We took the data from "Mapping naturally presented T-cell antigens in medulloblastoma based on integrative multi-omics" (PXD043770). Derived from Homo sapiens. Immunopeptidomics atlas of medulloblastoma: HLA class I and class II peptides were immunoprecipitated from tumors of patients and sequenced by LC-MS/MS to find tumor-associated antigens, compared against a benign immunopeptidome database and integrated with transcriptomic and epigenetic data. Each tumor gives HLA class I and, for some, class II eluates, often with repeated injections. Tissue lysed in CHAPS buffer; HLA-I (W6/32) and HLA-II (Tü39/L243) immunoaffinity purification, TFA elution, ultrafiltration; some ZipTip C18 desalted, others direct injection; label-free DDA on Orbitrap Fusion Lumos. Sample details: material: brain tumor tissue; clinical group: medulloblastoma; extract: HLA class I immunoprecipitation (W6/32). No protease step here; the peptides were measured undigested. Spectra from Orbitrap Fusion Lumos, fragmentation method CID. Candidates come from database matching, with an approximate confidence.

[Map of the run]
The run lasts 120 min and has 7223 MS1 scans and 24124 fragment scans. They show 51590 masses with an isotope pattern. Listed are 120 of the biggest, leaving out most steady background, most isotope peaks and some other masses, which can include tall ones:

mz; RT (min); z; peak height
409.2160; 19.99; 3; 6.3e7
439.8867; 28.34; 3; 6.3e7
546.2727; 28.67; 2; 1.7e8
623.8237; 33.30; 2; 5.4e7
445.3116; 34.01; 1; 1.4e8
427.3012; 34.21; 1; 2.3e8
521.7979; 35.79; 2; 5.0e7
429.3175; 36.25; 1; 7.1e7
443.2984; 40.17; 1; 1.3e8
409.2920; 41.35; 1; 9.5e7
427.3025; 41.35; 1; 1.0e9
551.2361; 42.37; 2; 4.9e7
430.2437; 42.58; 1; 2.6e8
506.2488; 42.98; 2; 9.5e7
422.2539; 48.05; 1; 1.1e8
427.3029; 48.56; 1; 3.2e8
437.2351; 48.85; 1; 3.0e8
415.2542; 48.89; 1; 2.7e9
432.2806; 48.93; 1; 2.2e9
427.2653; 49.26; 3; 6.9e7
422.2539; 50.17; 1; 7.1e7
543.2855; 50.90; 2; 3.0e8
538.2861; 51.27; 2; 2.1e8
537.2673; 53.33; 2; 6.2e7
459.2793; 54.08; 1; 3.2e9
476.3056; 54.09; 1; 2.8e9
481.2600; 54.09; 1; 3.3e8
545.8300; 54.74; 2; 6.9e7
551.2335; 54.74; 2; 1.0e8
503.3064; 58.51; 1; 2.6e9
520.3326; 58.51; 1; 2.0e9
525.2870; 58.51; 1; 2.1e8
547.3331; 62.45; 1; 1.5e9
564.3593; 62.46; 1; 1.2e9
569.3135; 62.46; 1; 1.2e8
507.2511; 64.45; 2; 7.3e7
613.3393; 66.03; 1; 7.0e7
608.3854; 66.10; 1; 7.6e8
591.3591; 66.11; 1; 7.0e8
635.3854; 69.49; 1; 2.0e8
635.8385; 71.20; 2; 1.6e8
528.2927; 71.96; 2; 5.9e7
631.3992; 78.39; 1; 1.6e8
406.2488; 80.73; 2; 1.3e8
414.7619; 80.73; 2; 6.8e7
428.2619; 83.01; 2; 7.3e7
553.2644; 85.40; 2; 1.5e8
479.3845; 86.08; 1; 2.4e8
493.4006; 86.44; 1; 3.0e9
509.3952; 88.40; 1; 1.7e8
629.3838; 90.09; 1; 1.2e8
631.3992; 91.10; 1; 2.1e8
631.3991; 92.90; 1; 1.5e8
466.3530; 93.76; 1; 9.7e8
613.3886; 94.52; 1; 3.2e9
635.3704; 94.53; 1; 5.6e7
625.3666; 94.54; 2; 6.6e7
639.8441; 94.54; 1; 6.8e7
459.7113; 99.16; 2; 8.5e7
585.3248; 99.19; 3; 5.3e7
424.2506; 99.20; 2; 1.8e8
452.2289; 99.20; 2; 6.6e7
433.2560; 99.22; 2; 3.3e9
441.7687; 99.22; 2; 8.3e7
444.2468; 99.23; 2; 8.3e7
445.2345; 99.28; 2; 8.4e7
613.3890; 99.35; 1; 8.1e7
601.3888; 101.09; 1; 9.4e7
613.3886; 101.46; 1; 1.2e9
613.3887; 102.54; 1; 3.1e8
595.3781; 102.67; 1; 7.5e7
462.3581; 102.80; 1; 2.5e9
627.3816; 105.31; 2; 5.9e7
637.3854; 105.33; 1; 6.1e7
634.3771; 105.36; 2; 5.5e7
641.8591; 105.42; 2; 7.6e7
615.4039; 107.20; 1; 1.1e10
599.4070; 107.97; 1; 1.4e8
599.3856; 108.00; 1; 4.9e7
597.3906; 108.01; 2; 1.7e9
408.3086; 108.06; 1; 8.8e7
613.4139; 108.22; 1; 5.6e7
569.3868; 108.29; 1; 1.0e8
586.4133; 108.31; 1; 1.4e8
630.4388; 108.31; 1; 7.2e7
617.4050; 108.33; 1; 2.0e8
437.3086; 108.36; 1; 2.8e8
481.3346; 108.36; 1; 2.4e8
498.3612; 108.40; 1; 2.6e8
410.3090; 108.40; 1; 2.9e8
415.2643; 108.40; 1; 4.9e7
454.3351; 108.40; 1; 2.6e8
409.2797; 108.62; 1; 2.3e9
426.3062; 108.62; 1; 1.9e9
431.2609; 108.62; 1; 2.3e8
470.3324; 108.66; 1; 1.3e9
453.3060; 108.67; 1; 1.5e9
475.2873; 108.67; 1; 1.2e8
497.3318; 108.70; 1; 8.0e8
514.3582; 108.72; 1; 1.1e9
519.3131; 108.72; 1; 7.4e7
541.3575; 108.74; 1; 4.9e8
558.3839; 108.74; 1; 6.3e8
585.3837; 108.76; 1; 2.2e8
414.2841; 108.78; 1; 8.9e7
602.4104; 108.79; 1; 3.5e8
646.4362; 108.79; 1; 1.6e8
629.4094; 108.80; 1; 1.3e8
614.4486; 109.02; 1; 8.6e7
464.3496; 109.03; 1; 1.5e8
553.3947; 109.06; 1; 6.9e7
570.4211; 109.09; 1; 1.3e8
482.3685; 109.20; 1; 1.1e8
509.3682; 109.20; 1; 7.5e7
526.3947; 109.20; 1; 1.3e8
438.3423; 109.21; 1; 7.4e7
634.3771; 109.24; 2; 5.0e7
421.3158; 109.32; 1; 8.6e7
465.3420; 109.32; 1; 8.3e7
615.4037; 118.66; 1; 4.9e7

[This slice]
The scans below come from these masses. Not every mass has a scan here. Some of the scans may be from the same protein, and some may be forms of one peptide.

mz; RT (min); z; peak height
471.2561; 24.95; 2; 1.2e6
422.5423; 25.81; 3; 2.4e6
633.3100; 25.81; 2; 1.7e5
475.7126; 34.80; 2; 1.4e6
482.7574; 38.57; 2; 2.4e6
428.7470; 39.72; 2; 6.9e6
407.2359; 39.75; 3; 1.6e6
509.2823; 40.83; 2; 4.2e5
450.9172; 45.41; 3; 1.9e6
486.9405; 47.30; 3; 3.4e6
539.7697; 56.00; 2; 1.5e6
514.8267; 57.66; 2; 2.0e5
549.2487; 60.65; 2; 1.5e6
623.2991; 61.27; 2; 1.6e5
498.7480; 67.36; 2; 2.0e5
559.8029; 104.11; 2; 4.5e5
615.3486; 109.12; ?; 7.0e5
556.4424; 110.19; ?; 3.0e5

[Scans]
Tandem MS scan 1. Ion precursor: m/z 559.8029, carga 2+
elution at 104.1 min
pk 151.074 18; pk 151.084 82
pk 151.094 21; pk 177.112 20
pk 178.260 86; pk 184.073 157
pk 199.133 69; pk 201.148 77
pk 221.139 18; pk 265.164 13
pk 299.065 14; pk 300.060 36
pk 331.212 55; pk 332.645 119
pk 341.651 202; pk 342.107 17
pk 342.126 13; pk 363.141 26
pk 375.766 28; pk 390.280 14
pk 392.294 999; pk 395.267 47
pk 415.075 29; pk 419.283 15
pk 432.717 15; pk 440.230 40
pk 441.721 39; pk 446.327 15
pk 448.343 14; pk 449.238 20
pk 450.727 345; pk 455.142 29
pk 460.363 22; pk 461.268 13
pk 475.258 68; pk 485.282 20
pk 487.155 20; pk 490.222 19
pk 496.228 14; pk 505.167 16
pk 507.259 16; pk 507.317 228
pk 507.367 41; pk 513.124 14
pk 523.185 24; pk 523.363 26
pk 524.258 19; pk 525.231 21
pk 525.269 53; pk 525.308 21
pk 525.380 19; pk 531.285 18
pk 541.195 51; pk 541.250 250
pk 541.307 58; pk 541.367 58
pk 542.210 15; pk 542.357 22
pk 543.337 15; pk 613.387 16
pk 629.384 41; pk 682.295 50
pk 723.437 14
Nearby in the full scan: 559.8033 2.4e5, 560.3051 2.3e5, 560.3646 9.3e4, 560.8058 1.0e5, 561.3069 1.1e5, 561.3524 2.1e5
Peptide candidates: no reliable match

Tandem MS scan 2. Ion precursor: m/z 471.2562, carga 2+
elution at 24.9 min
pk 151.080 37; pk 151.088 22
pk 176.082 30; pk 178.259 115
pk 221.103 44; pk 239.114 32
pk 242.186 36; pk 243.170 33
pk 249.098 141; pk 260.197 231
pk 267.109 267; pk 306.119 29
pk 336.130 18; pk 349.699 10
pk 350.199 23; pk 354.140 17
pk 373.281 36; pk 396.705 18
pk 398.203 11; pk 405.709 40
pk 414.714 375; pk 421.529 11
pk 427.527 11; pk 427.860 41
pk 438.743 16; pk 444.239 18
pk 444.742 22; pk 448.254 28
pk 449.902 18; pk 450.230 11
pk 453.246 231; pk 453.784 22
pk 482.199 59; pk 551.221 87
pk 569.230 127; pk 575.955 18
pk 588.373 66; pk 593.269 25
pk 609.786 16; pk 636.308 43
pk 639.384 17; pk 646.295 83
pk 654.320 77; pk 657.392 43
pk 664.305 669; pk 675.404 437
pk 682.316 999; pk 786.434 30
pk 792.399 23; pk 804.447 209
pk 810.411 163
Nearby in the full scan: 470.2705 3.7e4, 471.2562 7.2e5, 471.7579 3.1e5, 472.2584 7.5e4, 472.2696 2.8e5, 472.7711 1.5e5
Peptide candidates:
1) HESGASIKI, probability 99%
Protein: Heterogeneous nuclear ribonucleoprotein K (HNRNPK, P61978)
Ion assignments: 682.316 = b7, 664.305 = b7-H2O, 675.404 = y7, 267.109 = b2, 260.197 = y2, 804.447 = y8, 810.411 = b8, 249.098 = b2-H2O, 569.230 = b6, 551.221 = b6-H2O, 654.320 = a7, 588.373 = y6, 482.199 = b5, 657.392 = y7-H2O, 405.709 = b8²⁺, 242.186 = y2-H2O, 373.281 = y3, 243.170 = y2-NH3, 239.114 = a2, 786.434 = y8-H2O, 792.399 = b8-H2O, 396.705 = b8-H2O²⁺, 336.130 = b3-H2O, 354.140 = b3

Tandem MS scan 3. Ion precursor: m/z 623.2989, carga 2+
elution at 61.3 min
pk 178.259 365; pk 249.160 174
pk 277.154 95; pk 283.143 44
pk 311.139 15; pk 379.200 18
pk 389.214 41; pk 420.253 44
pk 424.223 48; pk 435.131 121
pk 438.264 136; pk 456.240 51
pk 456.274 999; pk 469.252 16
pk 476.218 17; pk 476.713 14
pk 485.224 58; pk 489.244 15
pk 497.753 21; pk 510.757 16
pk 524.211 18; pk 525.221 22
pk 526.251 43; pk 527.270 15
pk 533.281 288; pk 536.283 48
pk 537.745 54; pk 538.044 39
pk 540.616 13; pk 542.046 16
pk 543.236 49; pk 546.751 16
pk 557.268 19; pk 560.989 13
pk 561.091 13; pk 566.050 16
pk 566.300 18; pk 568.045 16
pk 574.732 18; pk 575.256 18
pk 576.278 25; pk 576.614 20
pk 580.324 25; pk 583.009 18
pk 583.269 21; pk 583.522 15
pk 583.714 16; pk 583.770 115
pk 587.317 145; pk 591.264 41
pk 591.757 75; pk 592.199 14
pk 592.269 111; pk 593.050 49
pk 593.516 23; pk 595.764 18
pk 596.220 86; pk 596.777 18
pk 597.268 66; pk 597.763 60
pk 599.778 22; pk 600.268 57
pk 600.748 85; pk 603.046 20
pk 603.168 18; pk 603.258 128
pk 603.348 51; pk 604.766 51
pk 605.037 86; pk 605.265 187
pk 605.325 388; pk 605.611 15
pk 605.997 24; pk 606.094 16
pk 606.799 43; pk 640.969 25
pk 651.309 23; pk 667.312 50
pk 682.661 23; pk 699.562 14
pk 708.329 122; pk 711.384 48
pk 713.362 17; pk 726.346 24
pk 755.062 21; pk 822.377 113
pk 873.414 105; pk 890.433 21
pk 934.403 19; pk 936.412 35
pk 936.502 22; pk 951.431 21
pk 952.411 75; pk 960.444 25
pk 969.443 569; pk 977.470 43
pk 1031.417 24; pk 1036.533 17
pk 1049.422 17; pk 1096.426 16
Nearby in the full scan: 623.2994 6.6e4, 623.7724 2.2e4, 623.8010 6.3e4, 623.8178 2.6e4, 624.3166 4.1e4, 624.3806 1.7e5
Peptide candidates:
1) YIFNGDFVDR, probability 99%
Protein: Serine/threonine-protein phosphatase 5 (PPP5C, P53041)
Ion assignments: 969.443 = y8, 249.160 = a2, 708.329 = y6, 822.377 = y7, 277.154 = b2, 952.411 = y8-NH3, 485.224 = y8²⁺, 536.283 = y4, 424.223 = b3, 389.214 = y3, 651.309 = y5, 951.431 = y8-H2O, 476.218 = y8-H2O²⁺, 476.713 = y8-NH3²⁺

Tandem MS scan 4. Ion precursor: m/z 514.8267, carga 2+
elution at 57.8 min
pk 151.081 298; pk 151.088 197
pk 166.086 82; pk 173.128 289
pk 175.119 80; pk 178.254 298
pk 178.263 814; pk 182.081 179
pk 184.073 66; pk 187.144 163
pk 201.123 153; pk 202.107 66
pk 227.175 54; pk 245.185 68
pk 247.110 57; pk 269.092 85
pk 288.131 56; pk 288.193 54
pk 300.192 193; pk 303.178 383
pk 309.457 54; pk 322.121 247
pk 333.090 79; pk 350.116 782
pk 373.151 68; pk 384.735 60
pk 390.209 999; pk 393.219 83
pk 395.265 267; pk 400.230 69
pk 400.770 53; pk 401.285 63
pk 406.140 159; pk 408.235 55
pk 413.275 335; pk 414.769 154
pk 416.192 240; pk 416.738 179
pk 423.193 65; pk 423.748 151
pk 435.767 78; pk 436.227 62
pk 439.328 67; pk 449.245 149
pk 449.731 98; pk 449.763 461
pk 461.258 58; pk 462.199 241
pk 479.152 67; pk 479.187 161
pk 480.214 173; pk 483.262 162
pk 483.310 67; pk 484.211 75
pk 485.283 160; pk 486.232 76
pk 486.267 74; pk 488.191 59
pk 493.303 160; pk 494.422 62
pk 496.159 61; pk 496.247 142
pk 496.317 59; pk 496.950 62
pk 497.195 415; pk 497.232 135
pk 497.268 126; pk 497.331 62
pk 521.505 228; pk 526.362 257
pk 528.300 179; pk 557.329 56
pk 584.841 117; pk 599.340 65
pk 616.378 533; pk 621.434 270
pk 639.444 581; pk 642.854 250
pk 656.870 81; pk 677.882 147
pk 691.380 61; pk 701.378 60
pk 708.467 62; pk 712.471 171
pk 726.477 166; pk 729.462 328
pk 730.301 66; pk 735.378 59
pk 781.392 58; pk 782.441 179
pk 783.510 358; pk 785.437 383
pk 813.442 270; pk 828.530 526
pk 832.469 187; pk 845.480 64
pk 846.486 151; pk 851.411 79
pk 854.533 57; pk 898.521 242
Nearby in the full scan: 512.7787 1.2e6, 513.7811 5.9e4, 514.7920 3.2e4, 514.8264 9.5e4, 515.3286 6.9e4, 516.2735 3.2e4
Peptide candidates:
1) SIVLILSQR, probability 99%
Protein: E3 ubiquitin-protein ligase RNF139 (RNF139, Q8WU17)
Ion assignments: 390.209 = y3, 639.444 = b6, 616.378 = y5, 828.530 = y7, 303.178 = y2, 413.275 = b4, 729.462 = y6, 173.128 = a2, 621.434 = b6-H2O, 395.265 = b4-H2O, 526.362 = b5, 300.192 = b3, 726.477 = b7, 485.283 = y4-H2O, 414.769 = y7²⁺, 201.123 = b2, 175.119 = y1, 486.267 = y4-NH3, 439.328 = internal-IVLI, 708.467 = b7-H2O, 854.533 = b8

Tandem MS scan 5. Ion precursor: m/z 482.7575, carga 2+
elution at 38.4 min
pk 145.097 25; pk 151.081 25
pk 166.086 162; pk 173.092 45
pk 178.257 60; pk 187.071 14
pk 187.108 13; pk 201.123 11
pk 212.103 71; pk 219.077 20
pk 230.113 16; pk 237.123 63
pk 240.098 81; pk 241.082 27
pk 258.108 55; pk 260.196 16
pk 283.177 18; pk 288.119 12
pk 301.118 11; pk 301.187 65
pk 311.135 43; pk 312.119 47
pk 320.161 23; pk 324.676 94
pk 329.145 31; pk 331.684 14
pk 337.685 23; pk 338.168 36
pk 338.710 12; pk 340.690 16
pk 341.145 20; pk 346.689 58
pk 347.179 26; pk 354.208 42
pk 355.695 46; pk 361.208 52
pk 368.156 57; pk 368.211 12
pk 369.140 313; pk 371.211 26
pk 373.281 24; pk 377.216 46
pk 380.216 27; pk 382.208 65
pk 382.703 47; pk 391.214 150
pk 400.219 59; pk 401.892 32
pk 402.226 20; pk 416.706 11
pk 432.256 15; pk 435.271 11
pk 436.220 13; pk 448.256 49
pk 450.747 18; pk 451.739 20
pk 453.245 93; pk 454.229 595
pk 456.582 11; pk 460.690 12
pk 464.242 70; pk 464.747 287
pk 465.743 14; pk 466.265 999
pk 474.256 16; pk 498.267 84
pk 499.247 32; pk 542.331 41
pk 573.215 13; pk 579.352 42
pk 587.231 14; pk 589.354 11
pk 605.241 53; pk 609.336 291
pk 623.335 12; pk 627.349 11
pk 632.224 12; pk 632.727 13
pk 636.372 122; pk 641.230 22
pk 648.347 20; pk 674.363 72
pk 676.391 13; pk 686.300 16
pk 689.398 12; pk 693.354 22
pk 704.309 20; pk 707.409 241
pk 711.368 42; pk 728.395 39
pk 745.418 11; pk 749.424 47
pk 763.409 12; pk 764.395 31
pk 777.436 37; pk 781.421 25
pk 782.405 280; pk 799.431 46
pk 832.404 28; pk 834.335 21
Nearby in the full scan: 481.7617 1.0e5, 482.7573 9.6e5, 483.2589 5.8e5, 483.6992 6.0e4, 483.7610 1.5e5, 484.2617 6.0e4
Peptide candidates:
1) QEAGIKTAF, probability 99%
Protein: Bifunctional phosphoribosylaminoimidazole carboxylase/phosphoribosylaminoimidazole succinocarboxamide synthetase (PAICS, P22234)
Ion assignments: 466.265 = y4, 369.140 = b4-NH3, 609.336 = b6-H2O, 782.405 = b8-NH3, 707.409 = y7, 166.086 = y1, 391.214 = b8-H2O²⁺, 636.372 = y6, 240.098 = b2-H2O, 301.187 = internal-KTA, 237.123 = y2, 400.219 = b8²⁺, 368.156 = b4-H2O, 258.108 = b2, 448.256 = y4-H2O, 312.119 = b3-NH3, 799.431 = b8, 355.695 = b7-H2O²⁺, 173.092 = internal-TA, 311.135 = b3-H2O, 354.208 = y7²⁺, 579.352 = y5, 711.368 = b7-NH3, 728.395 = b7, 338.168 = y3, 499.247 = b5, 329.145 = b3, 241.082 = b2-NH3, 781.421 = b8-H2O, 145.097 = internal-TA-CO, 320.161 = y3-H2O, 283.177 = internal-KTA-H2O, 230.113 = a2, 689.398 = y7-H2O, 627.349 = b6

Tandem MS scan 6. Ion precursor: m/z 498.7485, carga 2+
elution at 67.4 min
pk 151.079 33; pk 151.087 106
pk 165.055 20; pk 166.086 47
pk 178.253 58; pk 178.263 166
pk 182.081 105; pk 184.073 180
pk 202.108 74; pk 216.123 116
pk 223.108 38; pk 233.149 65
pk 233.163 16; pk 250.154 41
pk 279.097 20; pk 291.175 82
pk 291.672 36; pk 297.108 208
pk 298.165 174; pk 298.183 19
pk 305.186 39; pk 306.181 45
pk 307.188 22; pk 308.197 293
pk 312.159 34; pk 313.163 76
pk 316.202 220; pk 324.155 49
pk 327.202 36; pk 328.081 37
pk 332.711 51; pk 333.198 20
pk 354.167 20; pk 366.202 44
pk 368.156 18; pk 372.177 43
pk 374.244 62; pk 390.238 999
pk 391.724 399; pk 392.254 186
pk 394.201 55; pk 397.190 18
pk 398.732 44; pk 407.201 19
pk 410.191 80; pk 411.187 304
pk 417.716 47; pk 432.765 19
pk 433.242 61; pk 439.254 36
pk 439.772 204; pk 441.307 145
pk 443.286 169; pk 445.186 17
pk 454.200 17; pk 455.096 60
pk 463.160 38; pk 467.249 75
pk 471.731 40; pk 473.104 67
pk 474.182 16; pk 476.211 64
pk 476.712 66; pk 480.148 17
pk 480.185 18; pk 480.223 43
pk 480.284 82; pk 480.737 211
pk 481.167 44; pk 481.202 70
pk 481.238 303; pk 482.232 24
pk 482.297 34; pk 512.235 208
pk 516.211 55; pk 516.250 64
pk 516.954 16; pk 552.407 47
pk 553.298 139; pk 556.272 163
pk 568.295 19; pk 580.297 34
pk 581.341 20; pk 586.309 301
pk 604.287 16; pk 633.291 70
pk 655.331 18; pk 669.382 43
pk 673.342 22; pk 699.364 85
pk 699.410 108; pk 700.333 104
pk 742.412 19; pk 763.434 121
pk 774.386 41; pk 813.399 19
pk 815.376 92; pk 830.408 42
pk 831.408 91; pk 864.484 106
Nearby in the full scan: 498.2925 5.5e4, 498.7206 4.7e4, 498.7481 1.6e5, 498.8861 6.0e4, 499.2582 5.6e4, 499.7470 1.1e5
Peptide candidates:
1) EELLTSTGF, probability 90%
Protein: Elongator complex protein 2 (ELP2, Q6IA86)
Ion assignments: 411.187 = y4, 586.309 = b5, 512.235 = y5, 831.408 = b8, 467.249 = b4-H2O, 324.155 = y3, 166.086 = y1, 372.177 = b3, 774.386 = b7, 223.108 = y2, 673.342 = b6, 354.167 = b3-H2O, 813.399 = b8-H2O, 568.295 = b5-H2O, 655.331 = b6-H2O

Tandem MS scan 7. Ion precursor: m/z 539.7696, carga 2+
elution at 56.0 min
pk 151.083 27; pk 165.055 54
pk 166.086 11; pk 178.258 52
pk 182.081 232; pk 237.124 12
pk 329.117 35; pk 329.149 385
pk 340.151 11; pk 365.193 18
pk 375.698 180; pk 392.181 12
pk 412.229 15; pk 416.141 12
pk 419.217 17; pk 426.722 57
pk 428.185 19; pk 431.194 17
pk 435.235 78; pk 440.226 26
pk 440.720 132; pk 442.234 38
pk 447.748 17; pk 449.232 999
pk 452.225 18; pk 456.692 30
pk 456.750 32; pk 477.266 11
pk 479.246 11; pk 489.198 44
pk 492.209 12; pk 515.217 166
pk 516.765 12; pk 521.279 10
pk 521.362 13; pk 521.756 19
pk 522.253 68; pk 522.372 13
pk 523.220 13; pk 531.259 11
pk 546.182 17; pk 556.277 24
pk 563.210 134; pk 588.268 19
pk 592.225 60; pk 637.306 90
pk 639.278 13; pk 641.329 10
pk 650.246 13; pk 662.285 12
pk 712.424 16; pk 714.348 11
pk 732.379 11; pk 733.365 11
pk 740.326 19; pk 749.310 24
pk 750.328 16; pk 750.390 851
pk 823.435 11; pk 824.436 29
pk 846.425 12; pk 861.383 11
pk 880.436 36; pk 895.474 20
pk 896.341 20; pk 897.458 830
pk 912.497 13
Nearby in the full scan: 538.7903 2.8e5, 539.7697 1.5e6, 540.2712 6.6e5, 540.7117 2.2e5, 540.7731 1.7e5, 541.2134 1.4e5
Peptide candidates:
1) HNLSANLFY, probability 99%
Protein: Ornithine decarboxylase antizyme 1 (OAZ1, P54368)
Ion assignments: 449.232 = b8²⁺, 750.390 = b7, 897.458 = b8, 329.149 = y2, 182.081 = y1, 375.698 = b7²⁺, 440.720 = b8-NH3²⁺, 637.306 = b6, 442.234 = y3, 880.436 = b8-NH3, 440.226 = b8-H2O²⁺, 556.277 = y4, 452.225 = b4, 365.193 = b3, 531.259 = parent-NH3²⁺, 732.379 = b7-H2O, 733.365 = b7-NH3, 714.348 = y6

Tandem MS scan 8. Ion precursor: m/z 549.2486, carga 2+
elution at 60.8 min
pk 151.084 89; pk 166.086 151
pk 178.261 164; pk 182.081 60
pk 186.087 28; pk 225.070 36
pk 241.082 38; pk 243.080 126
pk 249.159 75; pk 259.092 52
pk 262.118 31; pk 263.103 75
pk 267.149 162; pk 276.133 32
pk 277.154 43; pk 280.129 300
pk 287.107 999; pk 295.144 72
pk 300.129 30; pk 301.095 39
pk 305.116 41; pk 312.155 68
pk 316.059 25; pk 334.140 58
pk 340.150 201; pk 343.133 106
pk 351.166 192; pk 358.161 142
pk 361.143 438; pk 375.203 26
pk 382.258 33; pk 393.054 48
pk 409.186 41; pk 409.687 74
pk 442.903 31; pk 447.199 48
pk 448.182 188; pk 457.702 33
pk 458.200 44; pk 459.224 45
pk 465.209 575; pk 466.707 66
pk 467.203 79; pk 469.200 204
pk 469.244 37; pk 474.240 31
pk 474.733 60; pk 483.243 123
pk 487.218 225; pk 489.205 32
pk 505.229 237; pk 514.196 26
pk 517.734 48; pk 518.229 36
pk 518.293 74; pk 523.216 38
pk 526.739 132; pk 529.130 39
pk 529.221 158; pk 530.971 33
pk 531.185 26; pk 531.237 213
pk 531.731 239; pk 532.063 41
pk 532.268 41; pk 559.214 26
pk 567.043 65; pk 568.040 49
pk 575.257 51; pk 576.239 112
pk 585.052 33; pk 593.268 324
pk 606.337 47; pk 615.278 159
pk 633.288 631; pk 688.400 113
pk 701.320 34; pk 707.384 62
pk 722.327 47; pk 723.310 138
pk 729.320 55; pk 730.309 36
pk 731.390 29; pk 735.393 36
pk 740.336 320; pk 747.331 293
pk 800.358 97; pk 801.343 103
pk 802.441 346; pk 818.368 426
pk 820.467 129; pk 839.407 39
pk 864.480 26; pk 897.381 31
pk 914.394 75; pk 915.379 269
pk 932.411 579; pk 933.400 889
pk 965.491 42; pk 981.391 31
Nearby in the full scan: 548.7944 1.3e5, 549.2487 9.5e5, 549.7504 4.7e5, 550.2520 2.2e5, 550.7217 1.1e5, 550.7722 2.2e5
Peptide candidates:
1) EEVFQNANF, probability 99%
Protein: Replication protein A 70 kDa DNA-binding subunit (RPA1, P27694)
Ion assignments: 633.288 = b5, 932.411 = b8, 465.209 = y4, 818.368 = b7, 593.268 = y5, 740.336 = y6, 280.129 = y2, 747.331 = b6, 915.379 = b8-NH3, 505.229 = b4, 487.218 = b4-H2O, 340.150 = b3-H2O, 351.166 = y3, 448.182 = y4-NH3, 615.278 = b5-H2O, 166.086 = y1, 358.161 = b3, 723.310 = y6-NH3, 576.239 = y5-NH3, 801.343 = b7-NH3, 800.358 = b7-H2O, 263.103 = y2-NH3, 914.394 = b8-H2O, 334.140 = y3-NH3, 729.320 = b6-H2O, 259.092 = b2, 447.199 = y4-H2O, 839.407 = y7, 241.082 = b2-H2O, 730.309 = b6-NH3, 276.133 = internal-FQ, 262.118 = y2-H2O, 300.129 = internal-NAN, 186.087 = internal-NA, 375.203 = internal-VFQ

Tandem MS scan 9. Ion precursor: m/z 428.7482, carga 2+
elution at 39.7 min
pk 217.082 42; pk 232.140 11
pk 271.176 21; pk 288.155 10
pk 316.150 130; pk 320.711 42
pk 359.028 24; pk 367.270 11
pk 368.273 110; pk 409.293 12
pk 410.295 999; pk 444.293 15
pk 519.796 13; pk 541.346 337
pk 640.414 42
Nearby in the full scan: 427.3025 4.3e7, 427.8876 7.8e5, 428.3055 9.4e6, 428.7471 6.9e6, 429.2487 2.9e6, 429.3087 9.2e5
Peptide candidates:
1) TDVPVIGR, probability 85%
2) SEVPVARV, probability 15%
The evidence is split between these peptides.
Protein: Solute carrier family 35 member E2B (SLC35E2B, P0CK96)
Ion assignments under the best match: 541.346 = y5, 316.150 = b3, 640.414 = y6, 217.082 = b2, 320.711 = y6²⁺, 271.176 = y5²⁺, 444.293 = y4, 232.140 = y2, 288.155 = a3

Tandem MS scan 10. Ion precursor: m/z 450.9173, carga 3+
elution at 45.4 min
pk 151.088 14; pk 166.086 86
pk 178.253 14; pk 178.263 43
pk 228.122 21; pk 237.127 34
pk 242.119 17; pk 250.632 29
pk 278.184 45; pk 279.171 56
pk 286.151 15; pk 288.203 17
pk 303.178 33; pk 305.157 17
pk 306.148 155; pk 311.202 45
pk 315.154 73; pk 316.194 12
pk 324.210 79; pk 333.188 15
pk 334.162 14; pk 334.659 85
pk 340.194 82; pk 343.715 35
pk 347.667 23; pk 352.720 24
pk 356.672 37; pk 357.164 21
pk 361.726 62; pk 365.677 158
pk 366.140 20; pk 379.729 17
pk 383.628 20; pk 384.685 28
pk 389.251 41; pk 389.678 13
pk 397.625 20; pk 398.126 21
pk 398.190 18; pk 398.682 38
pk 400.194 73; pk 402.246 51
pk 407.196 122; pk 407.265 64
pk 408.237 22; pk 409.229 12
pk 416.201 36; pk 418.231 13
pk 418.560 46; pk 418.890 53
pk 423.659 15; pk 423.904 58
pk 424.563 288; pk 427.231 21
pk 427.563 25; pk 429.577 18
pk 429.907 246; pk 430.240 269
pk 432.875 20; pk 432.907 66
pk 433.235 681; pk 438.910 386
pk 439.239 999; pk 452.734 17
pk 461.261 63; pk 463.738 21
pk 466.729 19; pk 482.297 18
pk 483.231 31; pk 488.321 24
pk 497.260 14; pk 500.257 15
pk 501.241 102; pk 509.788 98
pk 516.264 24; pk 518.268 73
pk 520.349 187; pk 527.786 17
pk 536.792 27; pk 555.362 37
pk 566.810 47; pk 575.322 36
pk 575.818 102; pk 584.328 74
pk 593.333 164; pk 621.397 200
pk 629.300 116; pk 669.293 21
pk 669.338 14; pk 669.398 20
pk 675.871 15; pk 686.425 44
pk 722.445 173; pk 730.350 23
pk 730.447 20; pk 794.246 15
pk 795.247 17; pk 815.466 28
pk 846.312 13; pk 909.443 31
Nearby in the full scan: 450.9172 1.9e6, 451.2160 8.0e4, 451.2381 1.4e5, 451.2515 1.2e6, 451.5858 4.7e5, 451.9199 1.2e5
Peptide candidates:
1) RENTQTTIKLF, probability 99%
Protein: Heterogeneous nuclear ribonucleoprotein K (HNRNPK, P61978)
Ion assignments: 621.397 = y5, 520.349 = y4, 722.445 = y6, 593.333 = b10²⁺, 365.677 = b6²⁺, 306.148 = b5-H2O²⁺, 407.196 = b7-H2O²⁺, 629.300 = b5, 501.241 = b4, 166.086 = y1, 584.328 = b10-H2O²⁺, 400.194 = b3, 315.154 = b5²⁺, 407.265 = y3, 361.726 = y6²⁺, 279.171 = y2, 311.202 = y5²⁺, 356.672 = b6-H2O²⁺, 416.201 = b7²⁺, 483.231 = b4-H2O, 536.792 = b9²⁺, 352.720 = y6-H2O²⁺, 730.350 = b6, 357.164 = b6-NH3²⁺, 463.738 = b8-H2O²⁺, 242.119 = b4-H2O²⁺, 527.786 = b9-H2O²⁺, 286.151 = b2, 675.871 = parent²⁺

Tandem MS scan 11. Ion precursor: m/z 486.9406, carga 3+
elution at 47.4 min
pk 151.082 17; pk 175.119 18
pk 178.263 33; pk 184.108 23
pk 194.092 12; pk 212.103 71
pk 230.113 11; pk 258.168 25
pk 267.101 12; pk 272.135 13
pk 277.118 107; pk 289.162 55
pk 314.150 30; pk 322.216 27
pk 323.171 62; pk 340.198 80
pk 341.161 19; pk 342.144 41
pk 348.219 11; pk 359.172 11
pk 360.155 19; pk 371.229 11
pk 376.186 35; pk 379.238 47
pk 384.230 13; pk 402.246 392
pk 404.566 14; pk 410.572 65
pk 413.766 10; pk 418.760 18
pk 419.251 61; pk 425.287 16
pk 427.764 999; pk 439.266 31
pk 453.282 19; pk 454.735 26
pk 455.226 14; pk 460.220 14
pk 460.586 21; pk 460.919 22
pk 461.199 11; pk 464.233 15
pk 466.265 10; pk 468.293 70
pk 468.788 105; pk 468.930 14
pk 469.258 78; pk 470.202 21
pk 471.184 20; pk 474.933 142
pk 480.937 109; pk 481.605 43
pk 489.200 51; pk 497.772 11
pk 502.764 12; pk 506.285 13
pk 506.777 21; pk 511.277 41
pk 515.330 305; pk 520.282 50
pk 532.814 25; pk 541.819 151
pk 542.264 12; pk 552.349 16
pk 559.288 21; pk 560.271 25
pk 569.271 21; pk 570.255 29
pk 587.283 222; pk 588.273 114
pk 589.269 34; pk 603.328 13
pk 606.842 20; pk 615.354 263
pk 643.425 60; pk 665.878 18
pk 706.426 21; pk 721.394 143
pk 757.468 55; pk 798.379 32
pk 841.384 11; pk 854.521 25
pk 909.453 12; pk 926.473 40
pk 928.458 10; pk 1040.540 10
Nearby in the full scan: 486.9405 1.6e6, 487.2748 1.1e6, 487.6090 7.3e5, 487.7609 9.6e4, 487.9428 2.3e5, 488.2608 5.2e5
Peptide candidates:
1) QTFEVPNKIINR, probability 99%
Protein: Gamma-interferon-inducible protein 16 (IFI16, Q16666)
Ion assignments: 427.764 = y7²⁺, 402.246 = y3, 515.330 = y4, 615.354 = y10²⁺, 587.283 = b5-H2O, 541.819 = y9²⁺, 480.937 = parent-H2O³⁺, 277.118 = internal-FE, 468.788 = y8-NH3²⁺, 340.198 = internal-PNK, 212.103 = b2-H2O, 410.572 = y10³⁺, 419.251 = y7-NH3²⁺, 643.425 = y5, 757.468 = y6, 289.162 = y2, 489.200 = b4-NH3, 520.282 = b9-H2O²⁺, 379.238 = y6²⁺, 926.473 = b8-H2O, 376.186 = internal-FEV, 798.379 = b7-H2O, 439.266 = internal-VPNK, 322.216 = y5²⁺, 532.814 = y9-H2O²⁺, 258.168 = y4²⁺, 854.521 = y7, 606.842 = y10-NH3²⁺, 453.282 = internal-PNKI, 360.155 = b3-NH3, 665.878 = y11²⁺, 175.119 = y1, 464.233 = b8-NH3²⁺, 272.135 = y2-NH3, 230.113 = b2, 359.172 = b3-H2O, 1040.540 = b9-NH3

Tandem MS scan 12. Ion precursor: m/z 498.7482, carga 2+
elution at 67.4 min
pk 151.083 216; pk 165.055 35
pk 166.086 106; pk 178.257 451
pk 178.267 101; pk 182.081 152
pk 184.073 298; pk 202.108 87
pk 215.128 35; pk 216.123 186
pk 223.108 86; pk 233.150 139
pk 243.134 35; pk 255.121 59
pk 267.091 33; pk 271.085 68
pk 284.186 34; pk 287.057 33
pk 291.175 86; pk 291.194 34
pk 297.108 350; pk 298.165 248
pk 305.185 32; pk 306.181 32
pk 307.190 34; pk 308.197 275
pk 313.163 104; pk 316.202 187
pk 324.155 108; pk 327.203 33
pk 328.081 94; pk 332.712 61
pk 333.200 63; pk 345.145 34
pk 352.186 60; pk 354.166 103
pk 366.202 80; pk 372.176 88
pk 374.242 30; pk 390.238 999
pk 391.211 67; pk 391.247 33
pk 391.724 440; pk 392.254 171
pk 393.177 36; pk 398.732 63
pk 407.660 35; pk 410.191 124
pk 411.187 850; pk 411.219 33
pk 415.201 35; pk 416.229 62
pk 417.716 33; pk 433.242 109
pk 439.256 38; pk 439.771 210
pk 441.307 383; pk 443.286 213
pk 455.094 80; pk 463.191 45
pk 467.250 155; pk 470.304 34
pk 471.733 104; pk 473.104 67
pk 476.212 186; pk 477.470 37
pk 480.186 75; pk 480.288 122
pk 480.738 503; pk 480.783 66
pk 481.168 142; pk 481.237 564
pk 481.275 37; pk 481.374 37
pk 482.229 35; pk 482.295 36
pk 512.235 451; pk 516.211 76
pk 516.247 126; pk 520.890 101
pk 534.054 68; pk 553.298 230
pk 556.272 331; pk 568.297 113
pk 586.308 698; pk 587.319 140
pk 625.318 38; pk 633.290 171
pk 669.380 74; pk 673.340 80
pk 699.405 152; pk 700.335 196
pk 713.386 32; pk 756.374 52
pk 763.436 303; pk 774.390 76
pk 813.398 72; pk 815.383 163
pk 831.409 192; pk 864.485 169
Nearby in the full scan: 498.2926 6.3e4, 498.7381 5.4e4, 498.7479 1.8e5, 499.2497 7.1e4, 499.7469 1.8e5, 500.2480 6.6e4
The same precursor as scan 6 and at about the same time. Recurring here: that scan's b6, b7, b8, y1, y2, y3, y4 and y5.
Peptide candidates:
1) EELLTSTGF, probability 99%
Protein: Elongator complex protein 2 (ELP2, Q6IA86)
Ion assignments: 411.187 = y4, 586.308 = b5, 512.235 = y5, 831.409 = b8, 467.250 = b4-H2O, 568.297 = b5-H2O, 324.155 = y3, 166.086 = y1, 354.166 = b3-H2O, 372.176 = b3, 223.108 = y2, 673.340 = b6, 774.390 = b7, 813.398 = b8-H2O, 756.374 = b7-H2O, 625.318 = y6, 393.177 = y4-H2O

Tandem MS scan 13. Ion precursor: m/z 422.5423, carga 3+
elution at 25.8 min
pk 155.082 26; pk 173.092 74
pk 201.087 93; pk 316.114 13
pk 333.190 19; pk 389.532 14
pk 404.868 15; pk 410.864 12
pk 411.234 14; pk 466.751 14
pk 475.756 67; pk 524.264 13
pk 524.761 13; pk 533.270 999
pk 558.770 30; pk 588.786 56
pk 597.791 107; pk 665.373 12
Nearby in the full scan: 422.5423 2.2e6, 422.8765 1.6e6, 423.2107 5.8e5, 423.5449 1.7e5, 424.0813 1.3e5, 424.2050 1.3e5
Peptide candidates:
1) AEDEGVSQRKF, probability 99%
Protein: Chloride intracellular channel protein 1 (CLIC1, O00299)
Ion assignments: 533.270 = y9²⁺, 597.791 = y10²⁺, 201.087 = b2, 173.092 = a2, 475.756 = y8²⁺, 588.786 = y10-H2O²⁺, 333.190 = y5²⁺, 411.234 = y7²⁺, 466.751 = y8-H2O²⁺, 316.114 = b3, 524.761 = y9-NH3²⁺, 524.264 = y9-H2O²⁺, 665.373 = y5

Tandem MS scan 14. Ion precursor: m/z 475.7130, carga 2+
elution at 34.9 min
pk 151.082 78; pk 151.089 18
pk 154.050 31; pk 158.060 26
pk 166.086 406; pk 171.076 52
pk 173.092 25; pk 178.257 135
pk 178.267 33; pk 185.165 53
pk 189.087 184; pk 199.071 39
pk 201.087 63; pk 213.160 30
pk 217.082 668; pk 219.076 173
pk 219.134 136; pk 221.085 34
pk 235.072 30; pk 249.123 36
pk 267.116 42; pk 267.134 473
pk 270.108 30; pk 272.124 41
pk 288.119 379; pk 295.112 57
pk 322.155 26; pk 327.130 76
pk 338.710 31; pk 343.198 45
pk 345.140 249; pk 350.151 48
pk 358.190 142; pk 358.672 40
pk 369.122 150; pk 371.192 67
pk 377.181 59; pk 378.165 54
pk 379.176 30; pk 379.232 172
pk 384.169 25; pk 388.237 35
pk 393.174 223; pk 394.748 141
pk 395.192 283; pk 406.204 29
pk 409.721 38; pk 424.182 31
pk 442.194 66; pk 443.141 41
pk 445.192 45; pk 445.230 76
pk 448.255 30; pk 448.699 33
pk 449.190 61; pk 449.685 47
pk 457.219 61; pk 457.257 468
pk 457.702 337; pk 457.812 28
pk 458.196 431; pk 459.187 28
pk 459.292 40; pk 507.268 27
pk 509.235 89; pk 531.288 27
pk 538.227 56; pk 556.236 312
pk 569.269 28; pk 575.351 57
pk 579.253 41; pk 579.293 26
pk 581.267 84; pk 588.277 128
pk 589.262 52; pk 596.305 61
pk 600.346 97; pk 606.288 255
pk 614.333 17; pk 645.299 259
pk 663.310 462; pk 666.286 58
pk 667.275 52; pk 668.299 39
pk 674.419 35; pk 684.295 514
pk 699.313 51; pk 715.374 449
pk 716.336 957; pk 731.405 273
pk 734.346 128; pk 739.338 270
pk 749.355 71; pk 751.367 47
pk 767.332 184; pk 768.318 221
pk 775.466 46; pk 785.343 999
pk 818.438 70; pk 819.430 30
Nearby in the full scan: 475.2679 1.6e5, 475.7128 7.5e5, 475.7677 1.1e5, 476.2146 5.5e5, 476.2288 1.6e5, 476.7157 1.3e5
Peptide candidates:
1) SEAGPNQTF, probability 99%
Protein: Gamma-interferon-inducible protein 16 (IFI16, Q16666)
Ion assignments: 785.343 = b8, 716.336 = y7-H2O, 217.082 = b2, 684.295 = b7, 267.134 = y2, 663.310 = y6, 166.086 = y1, 288.119 = b3, 556.236 = b6, 395.192 = y3, 645.299 = y6-H2O, 606.288 = y5, 345.140 = b4, 768.318 = b8-NH3, 189.087 = a2, 767.332 = b8-H2O, 588.277 = y5-H2O, 734.346 = y7, 509.235 = y4, 327.130 = b4-H2O, 442.194 = b5, 201.087 = internal-EA, 377.181 = y3-H2O, 666.286 = b7-H2O, 538.227 = b6-H2O, 378.165 = y3-NH3, 589.262 = y5-NH3, 667.275 = b7-NH3, 199.071 = b2-H2O, 249.123 = y2-H2O, 424.182 = b5-H2O, 270.108 = b3-H2O, 173.092 = internal-EA-CO

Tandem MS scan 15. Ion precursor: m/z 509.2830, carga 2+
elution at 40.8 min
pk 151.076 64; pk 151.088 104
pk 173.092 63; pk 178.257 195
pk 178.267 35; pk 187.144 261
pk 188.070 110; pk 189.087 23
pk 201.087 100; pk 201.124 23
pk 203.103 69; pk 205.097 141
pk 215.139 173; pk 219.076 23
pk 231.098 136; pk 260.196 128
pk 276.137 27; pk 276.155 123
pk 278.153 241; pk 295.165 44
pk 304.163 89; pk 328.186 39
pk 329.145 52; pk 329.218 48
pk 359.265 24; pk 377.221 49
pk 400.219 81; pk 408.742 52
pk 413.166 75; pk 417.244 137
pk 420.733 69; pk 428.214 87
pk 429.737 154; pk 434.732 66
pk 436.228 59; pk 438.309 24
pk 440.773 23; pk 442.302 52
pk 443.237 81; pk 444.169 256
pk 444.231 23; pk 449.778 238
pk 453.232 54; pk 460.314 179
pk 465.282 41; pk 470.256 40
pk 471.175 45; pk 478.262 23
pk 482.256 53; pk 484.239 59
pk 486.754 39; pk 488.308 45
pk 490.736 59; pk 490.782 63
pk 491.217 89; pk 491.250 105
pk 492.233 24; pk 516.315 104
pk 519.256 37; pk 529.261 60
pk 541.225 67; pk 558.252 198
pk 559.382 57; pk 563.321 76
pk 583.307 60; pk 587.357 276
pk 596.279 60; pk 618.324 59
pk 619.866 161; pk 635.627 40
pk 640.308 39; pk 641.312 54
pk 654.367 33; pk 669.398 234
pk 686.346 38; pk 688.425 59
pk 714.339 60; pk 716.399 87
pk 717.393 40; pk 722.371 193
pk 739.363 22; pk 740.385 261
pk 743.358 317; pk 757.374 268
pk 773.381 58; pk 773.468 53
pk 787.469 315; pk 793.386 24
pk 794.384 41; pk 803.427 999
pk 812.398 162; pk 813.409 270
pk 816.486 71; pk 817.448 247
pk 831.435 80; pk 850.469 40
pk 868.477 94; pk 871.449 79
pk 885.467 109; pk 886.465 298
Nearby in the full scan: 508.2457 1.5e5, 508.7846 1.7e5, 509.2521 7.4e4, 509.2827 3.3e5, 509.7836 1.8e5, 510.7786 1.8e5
Peptide candidates:
1) TISEAVLER, probability 99%
Protein: LIM and calponin homology domains-containing protein 1 (LIMCH1, Q9UPQ0)
Ion assignments: 803.427 = y7, 587.357 = y5, 187.144 = a2, 215.139 = b2, 417.244 = y3, 516.315 = y4, 304.163 = y2, 716.399 = y6, 400.219 = y3-NH3, 583.307 = b6-H2O, 484.239 = b5-H2O

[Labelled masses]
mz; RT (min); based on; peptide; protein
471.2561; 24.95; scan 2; HESGASIKI; HNRNPK
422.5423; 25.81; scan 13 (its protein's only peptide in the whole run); AEDEGVSQRKF; CLIC1 (rests on one peptide)
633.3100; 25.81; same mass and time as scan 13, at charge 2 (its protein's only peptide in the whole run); AEDEGVSQRKF; CLIC1 (rests on one peptide)
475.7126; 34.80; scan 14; SEAGPNQTF; IFI16
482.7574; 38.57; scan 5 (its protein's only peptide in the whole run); QEAGIKTAF; PAICS (rests on one peptide)
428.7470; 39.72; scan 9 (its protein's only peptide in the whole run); TDVPVIGR; SLC35E2B (rests on one peptide)
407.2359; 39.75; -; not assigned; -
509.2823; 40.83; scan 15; TISEAVLER; LIMCH1
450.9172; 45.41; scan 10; RENTQTTIKLF; HNRNPK
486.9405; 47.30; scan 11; QTFEVPNKIINR; IFI16
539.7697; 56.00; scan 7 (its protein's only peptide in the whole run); HNLSANLFY; OAZ1 (rests on one peptide)
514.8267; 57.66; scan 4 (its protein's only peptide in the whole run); SIVLILSQR; RNF139 (rests on one peptide)
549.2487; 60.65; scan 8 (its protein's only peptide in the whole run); EEVFQNANF; RPA1 (rests on one peptide)
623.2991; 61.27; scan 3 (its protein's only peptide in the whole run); YIFNGDFVDR; PPP5C (rests on one peptide)
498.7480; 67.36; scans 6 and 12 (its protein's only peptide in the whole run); EELLTSTGF; ELP2 (rests on one peptide)
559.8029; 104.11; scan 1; not assigned; -
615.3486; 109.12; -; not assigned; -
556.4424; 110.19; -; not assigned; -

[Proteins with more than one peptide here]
- Scans 2 and 10: 2 peptides of Heterogeneous nuclear ribonucleoprotein K (HNRNPK, P61978). These scans cover residues 171-181 and 415-423 of its 463 residues.
- Scans 11 and 14: 2 peptides of Gamma-interferon-inducible protein 16 (IFI16, Q16666). These scans cover residues 280-297 of its 785 residues.